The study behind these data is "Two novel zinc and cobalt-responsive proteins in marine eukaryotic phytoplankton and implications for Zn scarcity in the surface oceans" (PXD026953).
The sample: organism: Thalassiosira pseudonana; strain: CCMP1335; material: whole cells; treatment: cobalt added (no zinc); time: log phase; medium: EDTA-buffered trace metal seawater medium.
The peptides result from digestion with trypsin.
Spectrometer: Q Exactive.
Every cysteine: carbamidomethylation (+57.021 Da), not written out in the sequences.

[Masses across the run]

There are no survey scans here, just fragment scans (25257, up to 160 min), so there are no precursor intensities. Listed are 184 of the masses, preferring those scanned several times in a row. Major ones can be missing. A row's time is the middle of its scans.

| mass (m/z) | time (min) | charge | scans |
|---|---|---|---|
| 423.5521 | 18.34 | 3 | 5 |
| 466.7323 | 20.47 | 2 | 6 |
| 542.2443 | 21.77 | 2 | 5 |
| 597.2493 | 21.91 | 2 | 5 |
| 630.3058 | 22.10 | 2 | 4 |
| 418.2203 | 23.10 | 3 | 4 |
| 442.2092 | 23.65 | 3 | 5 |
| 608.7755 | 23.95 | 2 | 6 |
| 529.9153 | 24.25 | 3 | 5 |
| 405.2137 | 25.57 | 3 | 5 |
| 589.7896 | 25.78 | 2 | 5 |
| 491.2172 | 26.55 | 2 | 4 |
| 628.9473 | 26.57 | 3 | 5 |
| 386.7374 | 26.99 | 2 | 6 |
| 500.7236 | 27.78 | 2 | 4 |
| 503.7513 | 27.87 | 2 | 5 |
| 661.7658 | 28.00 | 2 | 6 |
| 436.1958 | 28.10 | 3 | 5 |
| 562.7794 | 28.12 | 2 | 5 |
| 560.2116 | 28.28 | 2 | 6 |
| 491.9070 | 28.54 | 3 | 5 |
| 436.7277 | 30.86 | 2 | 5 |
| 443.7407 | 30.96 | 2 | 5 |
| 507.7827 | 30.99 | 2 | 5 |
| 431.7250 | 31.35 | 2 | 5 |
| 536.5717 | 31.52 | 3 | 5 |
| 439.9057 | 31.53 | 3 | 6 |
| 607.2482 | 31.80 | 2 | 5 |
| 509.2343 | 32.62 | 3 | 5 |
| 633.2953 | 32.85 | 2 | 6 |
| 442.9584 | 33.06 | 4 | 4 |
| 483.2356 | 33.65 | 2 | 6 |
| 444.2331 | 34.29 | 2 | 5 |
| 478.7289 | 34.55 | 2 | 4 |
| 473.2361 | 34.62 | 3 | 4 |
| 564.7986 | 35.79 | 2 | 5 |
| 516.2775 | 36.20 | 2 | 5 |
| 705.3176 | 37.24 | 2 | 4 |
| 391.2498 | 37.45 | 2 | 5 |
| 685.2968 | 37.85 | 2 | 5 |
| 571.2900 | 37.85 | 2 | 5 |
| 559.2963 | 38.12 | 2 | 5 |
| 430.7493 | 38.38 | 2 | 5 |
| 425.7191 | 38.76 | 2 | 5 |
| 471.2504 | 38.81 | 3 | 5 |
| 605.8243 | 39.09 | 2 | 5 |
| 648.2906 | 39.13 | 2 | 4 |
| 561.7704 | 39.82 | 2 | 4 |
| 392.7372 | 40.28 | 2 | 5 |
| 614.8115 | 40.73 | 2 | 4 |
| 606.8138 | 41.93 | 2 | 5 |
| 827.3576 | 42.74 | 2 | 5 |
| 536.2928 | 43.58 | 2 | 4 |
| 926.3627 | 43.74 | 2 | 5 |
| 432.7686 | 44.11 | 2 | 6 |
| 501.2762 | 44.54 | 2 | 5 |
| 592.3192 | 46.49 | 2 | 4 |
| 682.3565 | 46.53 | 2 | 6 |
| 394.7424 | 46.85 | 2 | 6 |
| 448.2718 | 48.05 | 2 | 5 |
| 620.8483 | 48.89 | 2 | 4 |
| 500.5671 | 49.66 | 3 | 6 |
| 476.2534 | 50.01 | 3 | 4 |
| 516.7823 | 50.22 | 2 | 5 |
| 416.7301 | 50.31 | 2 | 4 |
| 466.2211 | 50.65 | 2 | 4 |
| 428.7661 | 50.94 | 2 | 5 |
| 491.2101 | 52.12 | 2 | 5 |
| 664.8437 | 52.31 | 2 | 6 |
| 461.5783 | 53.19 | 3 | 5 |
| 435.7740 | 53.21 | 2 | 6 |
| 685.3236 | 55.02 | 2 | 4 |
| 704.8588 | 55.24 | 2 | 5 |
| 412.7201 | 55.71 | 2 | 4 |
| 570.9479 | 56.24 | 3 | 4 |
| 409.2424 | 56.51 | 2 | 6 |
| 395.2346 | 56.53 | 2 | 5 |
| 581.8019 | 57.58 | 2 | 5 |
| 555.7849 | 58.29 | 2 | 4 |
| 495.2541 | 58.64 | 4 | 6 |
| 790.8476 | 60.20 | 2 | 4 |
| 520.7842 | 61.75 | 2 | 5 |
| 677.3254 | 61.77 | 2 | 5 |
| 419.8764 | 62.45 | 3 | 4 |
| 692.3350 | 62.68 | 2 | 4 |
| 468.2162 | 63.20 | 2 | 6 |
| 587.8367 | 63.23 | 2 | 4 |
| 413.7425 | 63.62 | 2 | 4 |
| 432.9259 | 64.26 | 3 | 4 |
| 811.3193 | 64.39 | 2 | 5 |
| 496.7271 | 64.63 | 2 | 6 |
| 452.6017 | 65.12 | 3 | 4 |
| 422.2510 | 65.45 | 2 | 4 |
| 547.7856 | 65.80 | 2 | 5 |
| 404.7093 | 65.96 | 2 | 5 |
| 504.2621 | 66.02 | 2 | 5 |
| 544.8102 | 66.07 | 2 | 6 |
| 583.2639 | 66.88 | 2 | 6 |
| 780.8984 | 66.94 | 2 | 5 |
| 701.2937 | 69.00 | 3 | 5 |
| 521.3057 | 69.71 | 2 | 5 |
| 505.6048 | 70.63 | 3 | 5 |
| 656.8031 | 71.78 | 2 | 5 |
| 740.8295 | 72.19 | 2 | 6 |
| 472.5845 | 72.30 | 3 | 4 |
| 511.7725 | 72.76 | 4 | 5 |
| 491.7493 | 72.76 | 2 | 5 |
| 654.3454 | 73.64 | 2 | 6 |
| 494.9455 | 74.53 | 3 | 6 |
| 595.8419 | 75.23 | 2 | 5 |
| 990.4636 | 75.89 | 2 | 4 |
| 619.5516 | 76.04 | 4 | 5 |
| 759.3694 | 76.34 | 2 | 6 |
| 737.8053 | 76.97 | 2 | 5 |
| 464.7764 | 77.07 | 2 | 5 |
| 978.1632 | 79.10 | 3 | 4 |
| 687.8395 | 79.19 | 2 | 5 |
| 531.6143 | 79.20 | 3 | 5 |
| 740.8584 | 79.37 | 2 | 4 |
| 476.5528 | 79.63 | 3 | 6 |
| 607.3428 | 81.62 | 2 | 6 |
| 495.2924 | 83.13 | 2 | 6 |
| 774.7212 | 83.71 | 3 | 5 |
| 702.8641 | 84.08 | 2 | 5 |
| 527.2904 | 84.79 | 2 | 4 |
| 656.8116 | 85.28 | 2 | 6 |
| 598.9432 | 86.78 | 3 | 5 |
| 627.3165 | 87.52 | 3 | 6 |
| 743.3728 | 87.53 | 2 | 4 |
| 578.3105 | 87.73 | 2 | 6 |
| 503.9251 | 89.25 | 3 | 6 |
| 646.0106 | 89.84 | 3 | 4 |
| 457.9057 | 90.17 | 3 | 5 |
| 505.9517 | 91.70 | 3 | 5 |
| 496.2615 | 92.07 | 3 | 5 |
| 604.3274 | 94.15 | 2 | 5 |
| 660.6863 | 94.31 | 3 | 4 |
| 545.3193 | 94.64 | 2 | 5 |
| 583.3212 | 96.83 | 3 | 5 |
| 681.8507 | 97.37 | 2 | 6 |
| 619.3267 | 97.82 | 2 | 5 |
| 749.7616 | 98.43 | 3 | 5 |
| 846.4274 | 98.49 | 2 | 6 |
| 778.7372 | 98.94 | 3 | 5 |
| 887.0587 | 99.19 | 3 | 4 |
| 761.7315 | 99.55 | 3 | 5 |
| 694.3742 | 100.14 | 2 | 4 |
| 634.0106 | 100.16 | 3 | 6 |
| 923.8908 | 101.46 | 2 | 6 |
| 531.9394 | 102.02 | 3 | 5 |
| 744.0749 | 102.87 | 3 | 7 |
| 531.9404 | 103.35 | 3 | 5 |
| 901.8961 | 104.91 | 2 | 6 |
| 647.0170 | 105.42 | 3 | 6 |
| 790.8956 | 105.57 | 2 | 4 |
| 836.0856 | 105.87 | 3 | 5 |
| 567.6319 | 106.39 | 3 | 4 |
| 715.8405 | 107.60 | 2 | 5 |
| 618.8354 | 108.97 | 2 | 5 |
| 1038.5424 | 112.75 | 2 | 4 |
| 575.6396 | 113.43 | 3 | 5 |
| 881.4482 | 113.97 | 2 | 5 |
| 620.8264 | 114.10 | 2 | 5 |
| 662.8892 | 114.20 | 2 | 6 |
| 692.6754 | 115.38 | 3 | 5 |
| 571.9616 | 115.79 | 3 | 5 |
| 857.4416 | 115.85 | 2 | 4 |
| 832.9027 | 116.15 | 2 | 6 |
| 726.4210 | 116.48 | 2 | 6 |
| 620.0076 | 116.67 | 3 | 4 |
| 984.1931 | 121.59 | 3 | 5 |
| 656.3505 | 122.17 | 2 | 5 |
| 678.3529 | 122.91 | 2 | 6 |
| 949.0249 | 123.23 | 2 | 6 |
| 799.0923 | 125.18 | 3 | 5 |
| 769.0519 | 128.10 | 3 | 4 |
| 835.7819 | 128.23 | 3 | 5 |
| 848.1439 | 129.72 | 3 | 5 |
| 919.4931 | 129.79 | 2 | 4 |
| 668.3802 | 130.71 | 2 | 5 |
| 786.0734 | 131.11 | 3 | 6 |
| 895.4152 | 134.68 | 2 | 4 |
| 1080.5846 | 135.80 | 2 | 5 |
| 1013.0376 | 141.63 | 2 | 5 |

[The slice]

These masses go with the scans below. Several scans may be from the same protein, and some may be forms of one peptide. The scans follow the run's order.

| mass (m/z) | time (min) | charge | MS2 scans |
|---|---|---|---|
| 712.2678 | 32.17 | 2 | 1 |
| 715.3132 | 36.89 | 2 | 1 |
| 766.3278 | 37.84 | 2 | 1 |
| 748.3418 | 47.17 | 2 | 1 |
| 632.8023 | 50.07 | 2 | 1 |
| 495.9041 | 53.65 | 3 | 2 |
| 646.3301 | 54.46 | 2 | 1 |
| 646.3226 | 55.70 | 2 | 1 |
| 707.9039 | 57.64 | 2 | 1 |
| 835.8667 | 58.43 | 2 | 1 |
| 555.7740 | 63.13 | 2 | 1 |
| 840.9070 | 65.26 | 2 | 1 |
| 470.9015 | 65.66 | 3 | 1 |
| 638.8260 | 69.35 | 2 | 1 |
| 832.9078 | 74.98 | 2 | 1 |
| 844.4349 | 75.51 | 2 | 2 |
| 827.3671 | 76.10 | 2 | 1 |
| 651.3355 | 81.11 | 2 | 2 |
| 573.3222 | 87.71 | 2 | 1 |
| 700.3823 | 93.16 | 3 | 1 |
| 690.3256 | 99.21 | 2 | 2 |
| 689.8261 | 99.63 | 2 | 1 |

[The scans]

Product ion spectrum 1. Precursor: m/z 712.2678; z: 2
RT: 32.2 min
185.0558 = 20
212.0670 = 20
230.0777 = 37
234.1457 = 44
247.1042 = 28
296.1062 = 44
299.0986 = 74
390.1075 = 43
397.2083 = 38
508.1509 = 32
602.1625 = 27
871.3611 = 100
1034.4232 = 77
Peaks accounted for:
871.36 → y7
1034.42 → y8
234.15 → y2
390.11 → b3
397.21 → y3
230.08 → b2
212.07 → b2-H2O
Proposed sequence: DNCYCENAYSK
Assignment confidence: secure, 99%

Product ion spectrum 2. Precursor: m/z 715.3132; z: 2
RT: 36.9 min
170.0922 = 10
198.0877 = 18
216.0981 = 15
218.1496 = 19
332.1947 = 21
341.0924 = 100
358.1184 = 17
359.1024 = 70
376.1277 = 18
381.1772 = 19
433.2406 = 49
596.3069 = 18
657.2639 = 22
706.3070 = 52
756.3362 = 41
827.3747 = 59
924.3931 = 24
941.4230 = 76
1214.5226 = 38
Peaks accounted for:
941.42 → y8
359.10 → b3-NH3
827.37 → y7
706.31 → parent-H2O++
433.24 → y4
756.34 → y6
1214.52 → y10
924.39 → y8-NH3
657.26 → b6-NH3
332.19 → y3
218.15 → y2
198.09 → b2-H2O
376.13 → b3
596.31 → y5
358.12 → b3-H2O
216.10 → b2
Proposed sequence: QSCLNACYTNAK
Assignment confidence: secure, 99%

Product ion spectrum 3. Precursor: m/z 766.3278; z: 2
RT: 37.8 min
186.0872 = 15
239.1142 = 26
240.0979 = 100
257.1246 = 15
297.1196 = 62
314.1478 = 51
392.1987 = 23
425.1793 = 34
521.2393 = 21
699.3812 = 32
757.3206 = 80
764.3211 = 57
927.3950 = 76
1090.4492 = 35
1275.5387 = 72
Peaks accounted for:
240.10 → b2-NH3
757.32 → parent-H2O++
927.40 → y7
1275.54 → y10
297.12 → b3-NH3
764.32 → y6
314.15 → b3
1090.45 → y8
425.18 → b4-NH3
239.11 → b2-H2O
392.20 → y3
521.24 → y4
186.09 → QG internal
257.12 → b2
Proposed sequence: QQGQYYNEENMK
Assignment confidence: secure, 99%

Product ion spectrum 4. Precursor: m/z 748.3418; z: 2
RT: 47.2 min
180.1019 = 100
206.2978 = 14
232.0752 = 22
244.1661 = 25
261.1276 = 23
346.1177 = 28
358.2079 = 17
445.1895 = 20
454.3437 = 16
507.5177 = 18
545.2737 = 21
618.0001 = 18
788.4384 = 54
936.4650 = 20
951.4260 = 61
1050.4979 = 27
Peaks accounted for:
951.43 → y8
346.12 → b3
1050.50 → y9
232.08 → b2
445.19 → b4
Proposed sequence: CANVVTDDCIATR picked at isotope +1
Assignment confidence: probable, 90%

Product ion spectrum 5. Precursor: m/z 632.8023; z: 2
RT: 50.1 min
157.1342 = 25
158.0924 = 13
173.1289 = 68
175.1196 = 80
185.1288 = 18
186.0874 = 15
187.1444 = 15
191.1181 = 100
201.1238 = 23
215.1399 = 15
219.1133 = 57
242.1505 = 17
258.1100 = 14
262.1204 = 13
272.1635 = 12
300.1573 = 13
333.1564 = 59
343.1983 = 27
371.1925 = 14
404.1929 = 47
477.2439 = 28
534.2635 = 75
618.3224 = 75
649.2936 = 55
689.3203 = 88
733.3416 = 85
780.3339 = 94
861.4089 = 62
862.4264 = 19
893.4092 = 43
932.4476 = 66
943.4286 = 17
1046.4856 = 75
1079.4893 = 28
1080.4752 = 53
Peaks accounted for:
191.12 → a2
733.34 → y6
175.12 → y1
618.32 → y5
1046.49 → y9
932.45 → y8
861.41 → b8
333.16 → b3
219.11 → b2
404.19 → b4
187.14 → TL-CO internal
186.09 → NA internal
215.14 → TL internal
262.12 → FN internal
158.09 → y1-NH3
Proposed sequence: AFNAQDTLNDR
Assignment confidence: secure, 99%

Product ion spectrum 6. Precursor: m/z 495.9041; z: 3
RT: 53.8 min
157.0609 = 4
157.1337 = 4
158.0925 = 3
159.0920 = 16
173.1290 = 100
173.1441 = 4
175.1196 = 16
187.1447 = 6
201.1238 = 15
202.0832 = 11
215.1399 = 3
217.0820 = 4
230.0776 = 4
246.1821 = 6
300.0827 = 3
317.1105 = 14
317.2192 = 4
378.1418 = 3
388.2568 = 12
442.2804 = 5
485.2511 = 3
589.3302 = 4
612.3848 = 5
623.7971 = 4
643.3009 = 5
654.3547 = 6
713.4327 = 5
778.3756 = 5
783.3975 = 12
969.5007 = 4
Peaks accounted for:
173.13 → a2
159.09 → immonium W
201.12 → b2
317.11 → SND internal
783.40 → y7
388.26 → y4
202.08 → SN internal
654.35 → y6
246.18 → y2
643.30 → y11++
317.22 → y3
230.08 → ND internal
485.25 → y8++
Proposed sequence: SISNDWEEHAAVK
Assignment confidence: secure, 99%

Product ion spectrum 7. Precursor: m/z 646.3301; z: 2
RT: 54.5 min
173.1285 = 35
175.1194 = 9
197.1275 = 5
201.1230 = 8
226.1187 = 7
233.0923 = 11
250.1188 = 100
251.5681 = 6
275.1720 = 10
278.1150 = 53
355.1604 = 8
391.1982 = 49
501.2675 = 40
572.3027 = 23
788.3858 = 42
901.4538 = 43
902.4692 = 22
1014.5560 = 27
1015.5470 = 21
Peaks accounted for:
250.12 → a2
278.12 → b2
391.20 → b3
901.45 → y9
788.39 → y8
501.27 → y5
1014.56 → y10
572.30 → y6
275.17 → y3
355.16 → APEG internal
201.12 → y2-NH3
Proposed sequence: NYIISEAPEGAK
Assignment confidence: secure, 99%

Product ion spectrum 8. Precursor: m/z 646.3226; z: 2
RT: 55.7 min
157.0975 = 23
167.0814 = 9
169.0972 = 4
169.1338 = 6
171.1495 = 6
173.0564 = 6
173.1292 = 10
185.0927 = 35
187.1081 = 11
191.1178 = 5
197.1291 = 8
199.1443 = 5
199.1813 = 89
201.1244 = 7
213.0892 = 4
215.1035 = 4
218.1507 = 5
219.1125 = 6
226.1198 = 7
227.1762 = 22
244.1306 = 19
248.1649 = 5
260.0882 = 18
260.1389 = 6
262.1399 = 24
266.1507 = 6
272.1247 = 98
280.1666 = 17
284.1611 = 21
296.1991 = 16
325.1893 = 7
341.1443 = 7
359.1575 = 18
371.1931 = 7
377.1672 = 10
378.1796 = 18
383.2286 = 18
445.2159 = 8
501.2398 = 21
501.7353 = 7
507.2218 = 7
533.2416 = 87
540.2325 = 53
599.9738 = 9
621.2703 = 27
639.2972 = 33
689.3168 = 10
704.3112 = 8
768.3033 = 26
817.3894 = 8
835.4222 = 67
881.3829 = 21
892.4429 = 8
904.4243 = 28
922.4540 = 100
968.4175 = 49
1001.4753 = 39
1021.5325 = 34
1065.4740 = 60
Peaks accounted for:
199.18 → a2
533.24 → y9++
1065.47 → y9
968.42 → y8
1001.48 → y9-CH4SO
904.42 → y8-CH4SO
621.27 → y5
768.30 → y6
227.18 → b2
881.38 → y7
501.24 → y9-CH4SO++
378.18 → y3
445.22 → PSLM[+15.9949] internal
817.39 → y7-CH4SO
507.22 → y4
201.12 → y2-NH3
218.15 → y2
Proposed sequence: ILPSLM[+15.9949]NECAK
Assignment confidence: secure, 99%
Likely interfering peptide: GDVVSPVVYDDK (2+, m/z 646.82): b2 173.06, y2 262.14, b3 272.12, b4 371.19, y3 377.17, y4 540.23, y5 639.30, y7 835.42, y8 922.45

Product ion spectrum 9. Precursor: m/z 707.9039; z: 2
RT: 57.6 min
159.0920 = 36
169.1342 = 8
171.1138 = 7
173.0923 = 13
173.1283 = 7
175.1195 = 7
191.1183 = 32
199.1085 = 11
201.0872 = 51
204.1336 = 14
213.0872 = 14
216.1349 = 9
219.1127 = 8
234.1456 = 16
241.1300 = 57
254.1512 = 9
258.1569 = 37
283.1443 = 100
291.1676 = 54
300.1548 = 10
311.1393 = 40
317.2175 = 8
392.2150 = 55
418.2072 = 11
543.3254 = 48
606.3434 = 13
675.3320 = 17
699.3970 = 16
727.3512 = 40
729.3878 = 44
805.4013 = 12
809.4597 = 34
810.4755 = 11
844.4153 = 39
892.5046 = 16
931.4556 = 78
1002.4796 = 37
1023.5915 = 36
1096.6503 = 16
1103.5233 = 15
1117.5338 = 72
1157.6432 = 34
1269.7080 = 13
Peaks accounted for:
241.13 → b2-NH3
392.22 → y4
291.17 → y3
258.16 → b2
1023.59 → b9
809.46 → b7
1157.64 → y11
699.40 → parent-NH3++
892.50 → b8-H2O
234.15 → y2
606.34 → y6
216.13 → y2-H2O
Proposed sequence: TRPVNLQTLTGSK
Assignment confidence: probable, 90%

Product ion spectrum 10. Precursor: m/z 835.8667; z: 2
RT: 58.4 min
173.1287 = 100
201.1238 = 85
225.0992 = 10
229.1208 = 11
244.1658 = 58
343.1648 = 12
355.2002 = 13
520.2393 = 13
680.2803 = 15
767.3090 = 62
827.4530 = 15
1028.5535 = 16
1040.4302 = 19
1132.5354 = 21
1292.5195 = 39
Peaks accounted for:
173.13 → a2
201.12 → b2
767.31 → y6
244.17 → y2
1040.43 → y8
680.28 → y5
355.20 → y3-H2O
520.24 → y4
343.16 → IDN internal
229.12 → ID internal
Proposed sequence: SLIDNSCISCM[+15.9949]EPK picked at isotope +1
Assignment confidence: probable, 90%

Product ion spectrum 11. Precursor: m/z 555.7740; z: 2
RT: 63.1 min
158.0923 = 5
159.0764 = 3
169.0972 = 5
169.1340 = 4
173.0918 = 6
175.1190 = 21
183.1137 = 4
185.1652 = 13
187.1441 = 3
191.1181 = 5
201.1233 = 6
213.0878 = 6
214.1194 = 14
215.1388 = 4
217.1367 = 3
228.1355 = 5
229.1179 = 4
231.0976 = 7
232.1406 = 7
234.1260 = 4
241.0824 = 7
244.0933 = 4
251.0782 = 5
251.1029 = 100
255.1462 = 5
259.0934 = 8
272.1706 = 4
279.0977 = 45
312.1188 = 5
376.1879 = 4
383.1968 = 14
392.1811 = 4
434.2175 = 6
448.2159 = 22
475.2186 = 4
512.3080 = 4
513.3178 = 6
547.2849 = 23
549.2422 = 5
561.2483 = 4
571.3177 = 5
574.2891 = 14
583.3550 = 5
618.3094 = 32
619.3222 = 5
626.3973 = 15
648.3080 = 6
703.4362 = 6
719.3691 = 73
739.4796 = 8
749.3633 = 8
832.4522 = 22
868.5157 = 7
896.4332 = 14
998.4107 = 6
Peaks accounted for:
251.10 → a2
719.37 → y7
279.10 → b2
547.28 → y5
832.45 → y8
448.22 → y4
175.12 → y1
232.14 → y2
173.09 → TA internal
158.09 → y1-NH3
475.22 → b4-H2O
215.14 → LT internal
392.18 → b3
187.14 → LT-CO internal
Proposed sequence: DYLTAVSEGR
Assignment confidence: secure, 99%

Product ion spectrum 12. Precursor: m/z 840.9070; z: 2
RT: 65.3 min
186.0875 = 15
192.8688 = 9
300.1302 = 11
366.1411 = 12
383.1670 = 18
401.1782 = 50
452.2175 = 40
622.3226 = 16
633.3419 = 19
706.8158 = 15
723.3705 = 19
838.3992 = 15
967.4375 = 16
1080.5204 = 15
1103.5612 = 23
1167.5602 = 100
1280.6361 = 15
Peaks accounted for:
1167.56 → y11
401.18 → b4
452.22 → y4
1103.56 → y11-CH4SO
723.37 → y7
383.17 → b4-H2O
967.44 → y9
622.32 → y6
1280.64 → y12
186.09 → b2
838.40 → y8
1080.52 → y10
300.13 → b3
Proposed sequence: ANNTLSIEDTGIGM[+15.9949]TK
Assignment confidence: secure, 99%

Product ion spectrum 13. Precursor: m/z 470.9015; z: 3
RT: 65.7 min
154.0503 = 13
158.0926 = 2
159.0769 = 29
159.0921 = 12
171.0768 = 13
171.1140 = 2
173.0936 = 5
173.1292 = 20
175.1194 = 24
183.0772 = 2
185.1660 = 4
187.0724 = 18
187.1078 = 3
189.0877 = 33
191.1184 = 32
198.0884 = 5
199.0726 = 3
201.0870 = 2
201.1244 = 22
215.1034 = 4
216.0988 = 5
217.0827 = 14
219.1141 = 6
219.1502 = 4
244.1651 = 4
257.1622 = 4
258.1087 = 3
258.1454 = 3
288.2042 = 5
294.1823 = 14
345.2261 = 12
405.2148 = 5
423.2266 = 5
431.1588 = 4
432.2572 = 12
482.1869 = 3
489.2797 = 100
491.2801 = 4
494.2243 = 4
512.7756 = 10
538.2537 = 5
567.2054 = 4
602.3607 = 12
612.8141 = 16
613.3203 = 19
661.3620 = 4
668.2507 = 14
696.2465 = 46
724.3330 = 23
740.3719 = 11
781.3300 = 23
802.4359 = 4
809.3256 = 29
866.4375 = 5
Peaks accounted for:
489.28 → y5
696.25 → b7
189.09 → ES-CO internal
809.33 → b8
159.08 → a2
175.12 → y1
613.32 → y12++ M+1
187.07 → b2
612.81 → y12++
217.08 → ES internal
668.25 → a7
345.23 → y3
432.26 → y4
602.36 → y6
512.78 → y10++
216.10 → GSA internal
198.09 → GSA-H2O internal
173.09 → EA-CO internal
257.16 → y2-NH3
199.07 → ES-H2O internal
258.11 → b3
258.15 → IGS internal
183.08 → EA-H2O internal
201.09 → EA internal
158.09 → y1-NH3
171.11 → IG internal
Proposed sequence: GEAESAELIGSAVR with a sodium ion in place of a proton (+21.982 Da); the site is not settled
Assignment confidence: probable, 90%

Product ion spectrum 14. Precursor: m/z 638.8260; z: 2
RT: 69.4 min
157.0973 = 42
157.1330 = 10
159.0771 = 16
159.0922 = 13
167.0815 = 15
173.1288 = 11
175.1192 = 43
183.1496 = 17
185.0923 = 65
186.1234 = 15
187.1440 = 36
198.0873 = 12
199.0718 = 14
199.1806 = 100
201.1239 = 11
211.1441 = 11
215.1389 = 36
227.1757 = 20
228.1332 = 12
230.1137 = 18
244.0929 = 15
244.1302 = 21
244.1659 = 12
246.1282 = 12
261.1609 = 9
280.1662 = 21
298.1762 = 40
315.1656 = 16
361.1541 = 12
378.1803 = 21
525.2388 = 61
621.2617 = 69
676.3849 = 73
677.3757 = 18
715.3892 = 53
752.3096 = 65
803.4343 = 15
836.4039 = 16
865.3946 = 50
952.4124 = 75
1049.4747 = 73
Peaks accounted for:
199.18 → a2
952.41 → y8
1049.47 → y9
621.26 → y5
185.09 → PS internal
752.31 → y6
525.24 → y9++
865.39 → y7
157.10 → PS-CO internal
298.18 → LPS internal
280.17 → LPS-H2O internal
378.18 → y3
227.18 → b2
183.15 → LP-CO internal
167.08 → PS-H2O internal
244.09 → NE internal
361.15 → y3-NH3
211.14 → LP internal
201.12 → y2-NH3
Proposed sequence: ILPSLMNECAK picked at isotope +1
Assignment confidence: secure, 99%

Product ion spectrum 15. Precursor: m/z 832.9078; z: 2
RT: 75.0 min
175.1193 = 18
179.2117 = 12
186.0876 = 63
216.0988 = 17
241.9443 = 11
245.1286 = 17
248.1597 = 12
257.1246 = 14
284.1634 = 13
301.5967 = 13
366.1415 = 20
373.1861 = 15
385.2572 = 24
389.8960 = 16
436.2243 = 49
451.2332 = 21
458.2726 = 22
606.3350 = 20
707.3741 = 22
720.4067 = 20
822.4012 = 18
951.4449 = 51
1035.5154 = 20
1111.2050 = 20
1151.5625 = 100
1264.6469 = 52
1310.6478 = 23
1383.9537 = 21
Compared with scan 12, this peptide measures about 16.00 Da lighter. The peaks in common include that scan's b2. Shifted by that mass: that scan's y4 to 436.22, y6 to 606.34, y7 to 707.37, y8 to 822.40, y9 to 951.44.
Peaks accounted for:
1151.56 → y11
186.09 → b2
1264.65 → y12
951.44 → y9
436.22 → y4
707.37 → y7
606.34 → y6
822.40 → y8
216.10 → NT internal
248.16 → y2
Proposed sequence: ANNTLSIEDTGIGMTK
Assignment confidence: secure, 99%

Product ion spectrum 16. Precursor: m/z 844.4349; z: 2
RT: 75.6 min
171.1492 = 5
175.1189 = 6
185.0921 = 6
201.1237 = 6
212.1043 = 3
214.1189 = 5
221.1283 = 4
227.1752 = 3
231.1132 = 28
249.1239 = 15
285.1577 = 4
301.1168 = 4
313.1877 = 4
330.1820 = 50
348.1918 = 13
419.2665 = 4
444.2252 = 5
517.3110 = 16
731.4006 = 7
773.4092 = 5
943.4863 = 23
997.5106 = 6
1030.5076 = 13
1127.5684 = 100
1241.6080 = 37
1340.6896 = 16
Peaks accounted for:
1127.57 → y10
330.18 → b3-H2O
1241.61 → y11
231.11 → b2-H2O
943.49 → y8
517.31 → y4
1340.69 → y12
249.12 → b2
1030.51 → y9
348.19 → b3
731.40 → y6
175.12 → y1
185.09 → PS internal
201.12 → TV internal
214.12 → VN internal
221.13 → a2
313.19 → VVN internal
212.10 → NP internal
Proposed sequence: FTVVNPSPDVDQTLR
Assignment confidence: secure, 99%

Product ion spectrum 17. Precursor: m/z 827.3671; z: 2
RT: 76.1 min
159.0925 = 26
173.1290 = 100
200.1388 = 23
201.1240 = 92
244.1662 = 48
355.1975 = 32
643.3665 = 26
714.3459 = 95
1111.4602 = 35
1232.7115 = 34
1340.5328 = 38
Peaks accounted for:
173.13 → a2
201.12 → b2
244.17 → y2
1340.53 → y11
1111.46 → y9
355.20 → y3-H2O
Proposed sequence: SLIDNSCISCMEPK
Assignment confidence: probable, 90%

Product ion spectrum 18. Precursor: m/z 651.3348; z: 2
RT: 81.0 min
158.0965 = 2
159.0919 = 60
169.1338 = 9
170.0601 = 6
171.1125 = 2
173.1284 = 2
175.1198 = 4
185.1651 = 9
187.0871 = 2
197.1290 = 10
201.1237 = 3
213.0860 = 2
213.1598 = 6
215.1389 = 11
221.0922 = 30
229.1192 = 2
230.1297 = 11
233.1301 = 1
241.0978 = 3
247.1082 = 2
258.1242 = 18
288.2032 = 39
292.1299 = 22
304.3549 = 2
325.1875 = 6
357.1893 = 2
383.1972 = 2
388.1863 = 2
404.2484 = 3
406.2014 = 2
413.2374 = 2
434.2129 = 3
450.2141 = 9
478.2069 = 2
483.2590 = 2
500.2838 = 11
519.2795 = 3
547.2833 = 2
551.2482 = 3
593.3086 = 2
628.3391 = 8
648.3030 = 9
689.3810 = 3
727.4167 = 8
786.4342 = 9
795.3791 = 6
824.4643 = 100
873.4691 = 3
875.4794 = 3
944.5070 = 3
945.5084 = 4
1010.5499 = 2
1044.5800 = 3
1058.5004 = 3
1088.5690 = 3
Peaks accounted for:
824.46 → y7
159.09 → immonium W
288.20 → y2
221.09 → b2
292.13 → b3
258.12 → AW internal
230.13 → AW-CO internal
500.28 → y4
197.13 → PV internal
169.13 → PV-CO internal
450.21 → a4
628.34 → y5
727.42 → y6
325.19 → PVQ internal
175.12 → y1
201.12 → DL-CO internal
478.21 → b4
1010.55 → y8
483.26 → y4-NH3
213.09 → PD internal
229.12 → DL internal
Proposed sequence: YGAWPVQPDLR
Assignment confidence: secure, 99%

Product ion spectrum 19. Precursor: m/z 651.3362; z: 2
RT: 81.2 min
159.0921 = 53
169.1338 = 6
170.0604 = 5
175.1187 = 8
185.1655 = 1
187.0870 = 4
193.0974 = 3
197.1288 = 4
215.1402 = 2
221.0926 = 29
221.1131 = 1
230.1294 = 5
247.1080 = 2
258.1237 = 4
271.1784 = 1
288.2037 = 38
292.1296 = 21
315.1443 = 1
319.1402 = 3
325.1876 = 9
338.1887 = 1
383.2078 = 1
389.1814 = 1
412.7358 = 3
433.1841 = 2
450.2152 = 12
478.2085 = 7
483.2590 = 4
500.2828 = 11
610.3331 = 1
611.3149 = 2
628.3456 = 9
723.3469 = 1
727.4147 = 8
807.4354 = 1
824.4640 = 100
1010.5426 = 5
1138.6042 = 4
Same precursor as scan 18 and at about the same time. Recurring here: that scan's b4, y1, y2, y4, y5, y6, y7 and y8.
Peaks accounted for:
824.46 → y7
159.09 → immonium W
288.20 → y2
221.09 → b2
292.13 → b3
450.22 → a4
500.28 → y4
628.35 → y5
325.19 → PVQ internal
727.41 → y6
175.12 → y1
478.21 → b4
169.13 → PV-CO internal
230.13 → AW-CO internal
1010.54 → y8
197.13 → PV internal
483.26 → y4-NH3
1138.60 → y10
258.12 → AW internal
412.74 → y7++
193.10 → a2
611.31 → y5-NH3
807.44 → y7-NH3
315.14 → GAW internal
383.21 → WPV internal
271.18 → y2-NH3
610.33 → y5-H2O
Proposed sequence: YGAWPVQPDLR
Assignment confidence: secure, 99%

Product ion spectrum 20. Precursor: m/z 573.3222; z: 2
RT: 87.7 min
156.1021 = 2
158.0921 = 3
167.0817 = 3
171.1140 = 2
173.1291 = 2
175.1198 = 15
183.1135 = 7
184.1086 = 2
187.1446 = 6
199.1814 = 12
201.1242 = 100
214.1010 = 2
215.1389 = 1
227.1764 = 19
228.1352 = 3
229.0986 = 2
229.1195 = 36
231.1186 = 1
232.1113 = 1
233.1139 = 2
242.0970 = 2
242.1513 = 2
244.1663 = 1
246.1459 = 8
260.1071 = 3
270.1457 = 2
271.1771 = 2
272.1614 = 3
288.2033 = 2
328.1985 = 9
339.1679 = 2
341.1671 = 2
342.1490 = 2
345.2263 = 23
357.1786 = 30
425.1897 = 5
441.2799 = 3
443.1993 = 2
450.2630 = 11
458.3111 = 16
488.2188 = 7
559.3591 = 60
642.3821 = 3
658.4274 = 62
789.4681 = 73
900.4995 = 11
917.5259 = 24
Peaks accounted for:
201.12 → a2
789.47 → y7
658.43 → y6
559.36 → y5
229.12 → b2
357.18 → b3
917.53 → y8
345.23 → y3
458.31 → y4
175.12 → y1
450.26 → y8-H2O++
900.50 → y8-NH3
328.20 → y3-NH3
488.22 → b4
187.14 → TI-CO internal
260.11 → QM internal
158.09 → y1-NH3
441.28 → y4-NH3
272.16 → TIG internal
242.15 → LQ internal
171.11 → IG internal
288.20 → y2
271.18 → y2-NH3
339.17 → b3-H2O
215.14 → TI internal
231.12 → MV internal
232.11 → QM-CO internal
Proposed sequence: DLQMVTIGIR
Assignment confidence: secure, 99%

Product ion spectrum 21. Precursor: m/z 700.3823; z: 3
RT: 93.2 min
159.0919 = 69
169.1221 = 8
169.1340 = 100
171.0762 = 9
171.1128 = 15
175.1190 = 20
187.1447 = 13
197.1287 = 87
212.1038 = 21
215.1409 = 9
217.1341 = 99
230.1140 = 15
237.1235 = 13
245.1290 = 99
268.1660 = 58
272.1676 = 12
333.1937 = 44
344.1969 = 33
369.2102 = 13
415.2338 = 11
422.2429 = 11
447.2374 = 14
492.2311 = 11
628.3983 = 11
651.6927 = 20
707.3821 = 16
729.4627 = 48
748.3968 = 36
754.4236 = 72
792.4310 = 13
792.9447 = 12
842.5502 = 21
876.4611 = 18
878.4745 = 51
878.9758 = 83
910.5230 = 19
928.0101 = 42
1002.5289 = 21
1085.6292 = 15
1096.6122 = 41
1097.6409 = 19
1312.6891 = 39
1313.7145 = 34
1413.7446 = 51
Peaks accounted for:
169.13 → PV-CO internal
245.13 → b2
217.13 → a2
197.13 → PV internal
878.98 → y16++ M+1
754.42 → y6
159.09 → immonium W
268.17 → PVA internal
1413.74 → y12
878.47 → y16++
333.19 → y2
928.01 → y17++
1096.61 → y9
1312.69 → y11
344.20 → b3
212.10 → ATG-H2O internal
910.52 → y7
707.38 → y12++
171.11 → VA internal
230.11 → ATG internal
447.24 → y3
369.21 → PVAT internal
792.43 → y14++
187.14 → LT-CO internal
415.23 → b4
422.24 → PPLN internal
215.14 → LT internal
Proposed sequence: FPVATGLTSESVRPPLNWK
Assignment confidence: secure, 99%

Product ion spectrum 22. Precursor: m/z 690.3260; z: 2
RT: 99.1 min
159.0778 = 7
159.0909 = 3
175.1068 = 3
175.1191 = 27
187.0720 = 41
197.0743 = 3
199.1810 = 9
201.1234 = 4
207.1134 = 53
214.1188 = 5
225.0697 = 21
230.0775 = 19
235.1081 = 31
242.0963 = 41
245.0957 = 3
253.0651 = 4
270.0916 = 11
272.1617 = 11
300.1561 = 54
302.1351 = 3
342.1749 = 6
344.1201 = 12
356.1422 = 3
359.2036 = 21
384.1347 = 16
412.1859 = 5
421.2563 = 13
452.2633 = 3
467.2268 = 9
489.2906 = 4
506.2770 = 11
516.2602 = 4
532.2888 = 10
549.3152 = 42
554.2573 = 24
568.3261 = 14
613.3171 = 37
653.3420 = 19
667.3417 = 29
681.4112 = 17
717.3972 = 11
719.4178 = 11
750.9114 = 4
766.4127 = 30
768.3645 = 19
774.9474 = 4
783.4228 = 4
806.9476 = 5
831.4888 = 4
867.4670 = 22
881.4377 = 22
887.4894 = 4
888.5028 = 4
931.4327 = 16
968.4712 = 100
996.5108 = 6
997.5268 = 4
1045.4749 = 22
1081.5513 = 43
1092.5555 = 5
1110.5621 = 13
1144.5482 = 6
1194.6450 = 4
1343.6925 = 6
Peaks accounted for:
207.11 → a2
235.11 → b2
175.12 → y1
1045.47 → y8
359.20 → y3
768.36 → y6
653.34 → y5
931.43 → y7
506.28 → y4
1144.55 → y9
342.17 → y3-NH3
Proposed sequence: SFVNYDFFPSR picked at isotope +1
Assignment confidence: secure, 99%

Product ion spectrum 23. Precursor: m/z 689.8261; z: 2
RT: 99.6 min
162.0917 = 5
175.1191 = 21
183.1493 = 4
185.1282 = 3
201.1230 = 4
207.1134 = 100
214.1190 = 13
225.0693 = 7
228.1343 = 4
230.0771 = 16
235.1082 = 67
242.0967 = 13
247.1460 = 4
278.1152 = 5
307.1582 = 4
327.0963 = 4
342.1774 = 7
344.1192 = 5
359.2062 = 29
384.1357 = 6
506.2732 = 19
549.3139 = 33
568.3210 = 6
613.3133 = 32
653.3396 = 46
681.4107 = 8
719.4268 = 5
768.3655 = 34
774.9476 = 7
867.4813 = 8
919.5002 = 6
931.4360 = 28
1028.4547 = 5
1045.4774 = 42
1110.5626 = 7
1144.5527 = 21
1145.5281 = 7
Peaks accounted for:
207.11 → a2
235.11 → b2
653.34 → y5
1045.48 → y8
768.37 → y6
359.21 → y3
931.44 → y7
1144.55 → y9
175.12 → y1
506.27 → y4
214.12 → VN internal
342.18 → y3-NH3
1028.45 → y8-NH3
278.12 → NY internal
247.15 → FV internal
Proposed sequence: SFVNYDFFPSR
Assignment confidence: secure, 99%

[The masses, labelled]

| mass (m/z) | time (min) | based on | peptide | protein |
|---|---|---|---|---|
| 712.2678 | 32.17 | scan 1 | DNCYCENAYSK | Uncharacterized protein (B8C2W5) |
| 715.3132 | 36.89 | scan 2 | QSCLNACYTNAK | Uncharacterized protein (B8C2W5) |
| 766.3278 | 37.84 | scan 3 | QQGQYYNEENMK | Uncharacterized protein (B8C2W5) |
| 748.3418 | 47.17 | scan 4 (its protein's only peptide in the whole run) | CANVVTDDCIATR picked at isotope +1 | G-protein coupled receptors family 3 profile domain-containing protein (B8C7N6) (rests on one peptide) |
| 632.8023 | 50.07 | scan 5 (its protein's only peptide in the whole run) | AFNAQDTLNDR | ABC transporter (B8LEB2) (rests on one peptide) |
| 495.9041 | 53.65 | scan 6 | SISNDWEEHAAVK | HSP90 family member (B8C637) |
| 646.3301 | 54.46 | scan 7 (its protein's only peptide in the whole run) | NYIISEAPEGAK | G-protein coupled receptors family 3 profile domain-containing protein (B8C7N6) (rests on one peptide) |
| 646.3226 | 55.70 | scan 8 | ILPSLM[+15.9949]NECAK | Prohibitin (B8BS69) |
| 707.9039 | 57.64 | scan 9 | TRPVNLQTLTGSK | Prohibitin (B8BS69) |
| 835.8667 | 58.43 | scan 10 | SLIDNSCISCM[+15.9949]EPK picked at isotope +1 | Uncharacterized protein (B8C2W5) |
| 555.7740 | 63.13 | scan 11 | DYLTAVSEGR | RPN8 |
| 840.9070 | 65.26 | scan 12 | ANNTLSIEDTGIGM[+15.9949]TK | HSP90 family member (B8C637) |
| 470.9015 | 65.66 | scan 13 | GEAESAELIGSAVR, carrying a sodium ion in place of a proton (+21.982 Da) at an undetermined site | Prohibitin (B8BS69) |
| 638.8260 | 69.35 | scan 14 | ILPSLMNECAK picked at isotope +1 | Prohibitin (B8BS69) |
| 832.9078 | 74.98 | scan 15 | ANNTLSIEDTGIGMTK | HSP90 family member (B8C637) |
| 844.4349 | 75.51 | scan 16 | FTVVNPSPDVDQTLR | NADH-ubiquinone oxidoreductase 21kDa subunit N-terminal domain-containing protein (B8BVH7) |
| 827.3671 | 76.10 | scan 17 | SLIDNSCISCMEPK | Uncharacterized protein (B8C2W5) |
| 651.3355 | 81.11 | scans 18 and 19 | YGAWPVQPDLR | NADH-ubiquinone oxidoreductase 21kDa subunit N-terminal domain-containing protein (B8BVH7) |
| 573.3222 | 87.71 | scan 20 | DLQMVTIGIR | Prohibitin (B8BS69) |
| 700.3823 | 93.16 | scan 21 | FPVATGLTSESVRPPLNWK | NADH-ubiquinone oxidoreductase 21kDa subunit N-terminal domain-containing protein (B8BVH7) |
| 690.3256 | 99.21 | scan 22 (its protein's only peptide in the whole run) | SFVNYDFFPSR picked at isotope +1 | Uncharacterized protein (B8BQR9) (rests on one peptide) |
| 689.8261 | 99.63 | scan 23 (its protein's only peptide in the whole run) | SFVNYDFFPSR | Uncharacterized protein (B8BQR9) (rests on one peptide) |

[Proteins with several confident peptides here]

- Scans 1, 2, 3, 10 and 17: 4 peptides of Uncharacterized protein (THAPSDRAFT_22734, B8C2W5, Thalassiosira pseudonana). These scans cover residues 214-236, 278-289 and 337-350 of its 480 residues.
- Scans 4 and 7: 2 peptides of G-protein coupled receptors family 3 profile domain-containing protein (THAPSDRAFT_7839, B8C7N6, Thalassiosira pseudonana). These scans cover residues 198-209 and 395-407 of its 846 residues.
- Scans 6, 12 and 15: 2 peptides of HSP90 family member (HSP90_1, B8C637, Thalassiosira pseudonana). These scans cover residues 73-88 and 289-301 of its 706 residues.
- Scans 8, 9, 13, 14 and 20: 4 peptides of Prohibitin (THAPSDRAFT_17349, B8BS69, Thalassiosira pseudonana). These scans cover residues 62-84, 109-119 and 207-220 of its 258 residues.
- Scans 16, 18, 19 and 21: 3 peptides of NADH-ubiquinone oxidoreductase 21kDa subunit N-terminal domain-containing protein (THAPSDRAFT_21482, B8BVH7, Thalassiosira pseudonana). These scans cover residues 8-22, 91-101 and 108-126 of its 129 residues.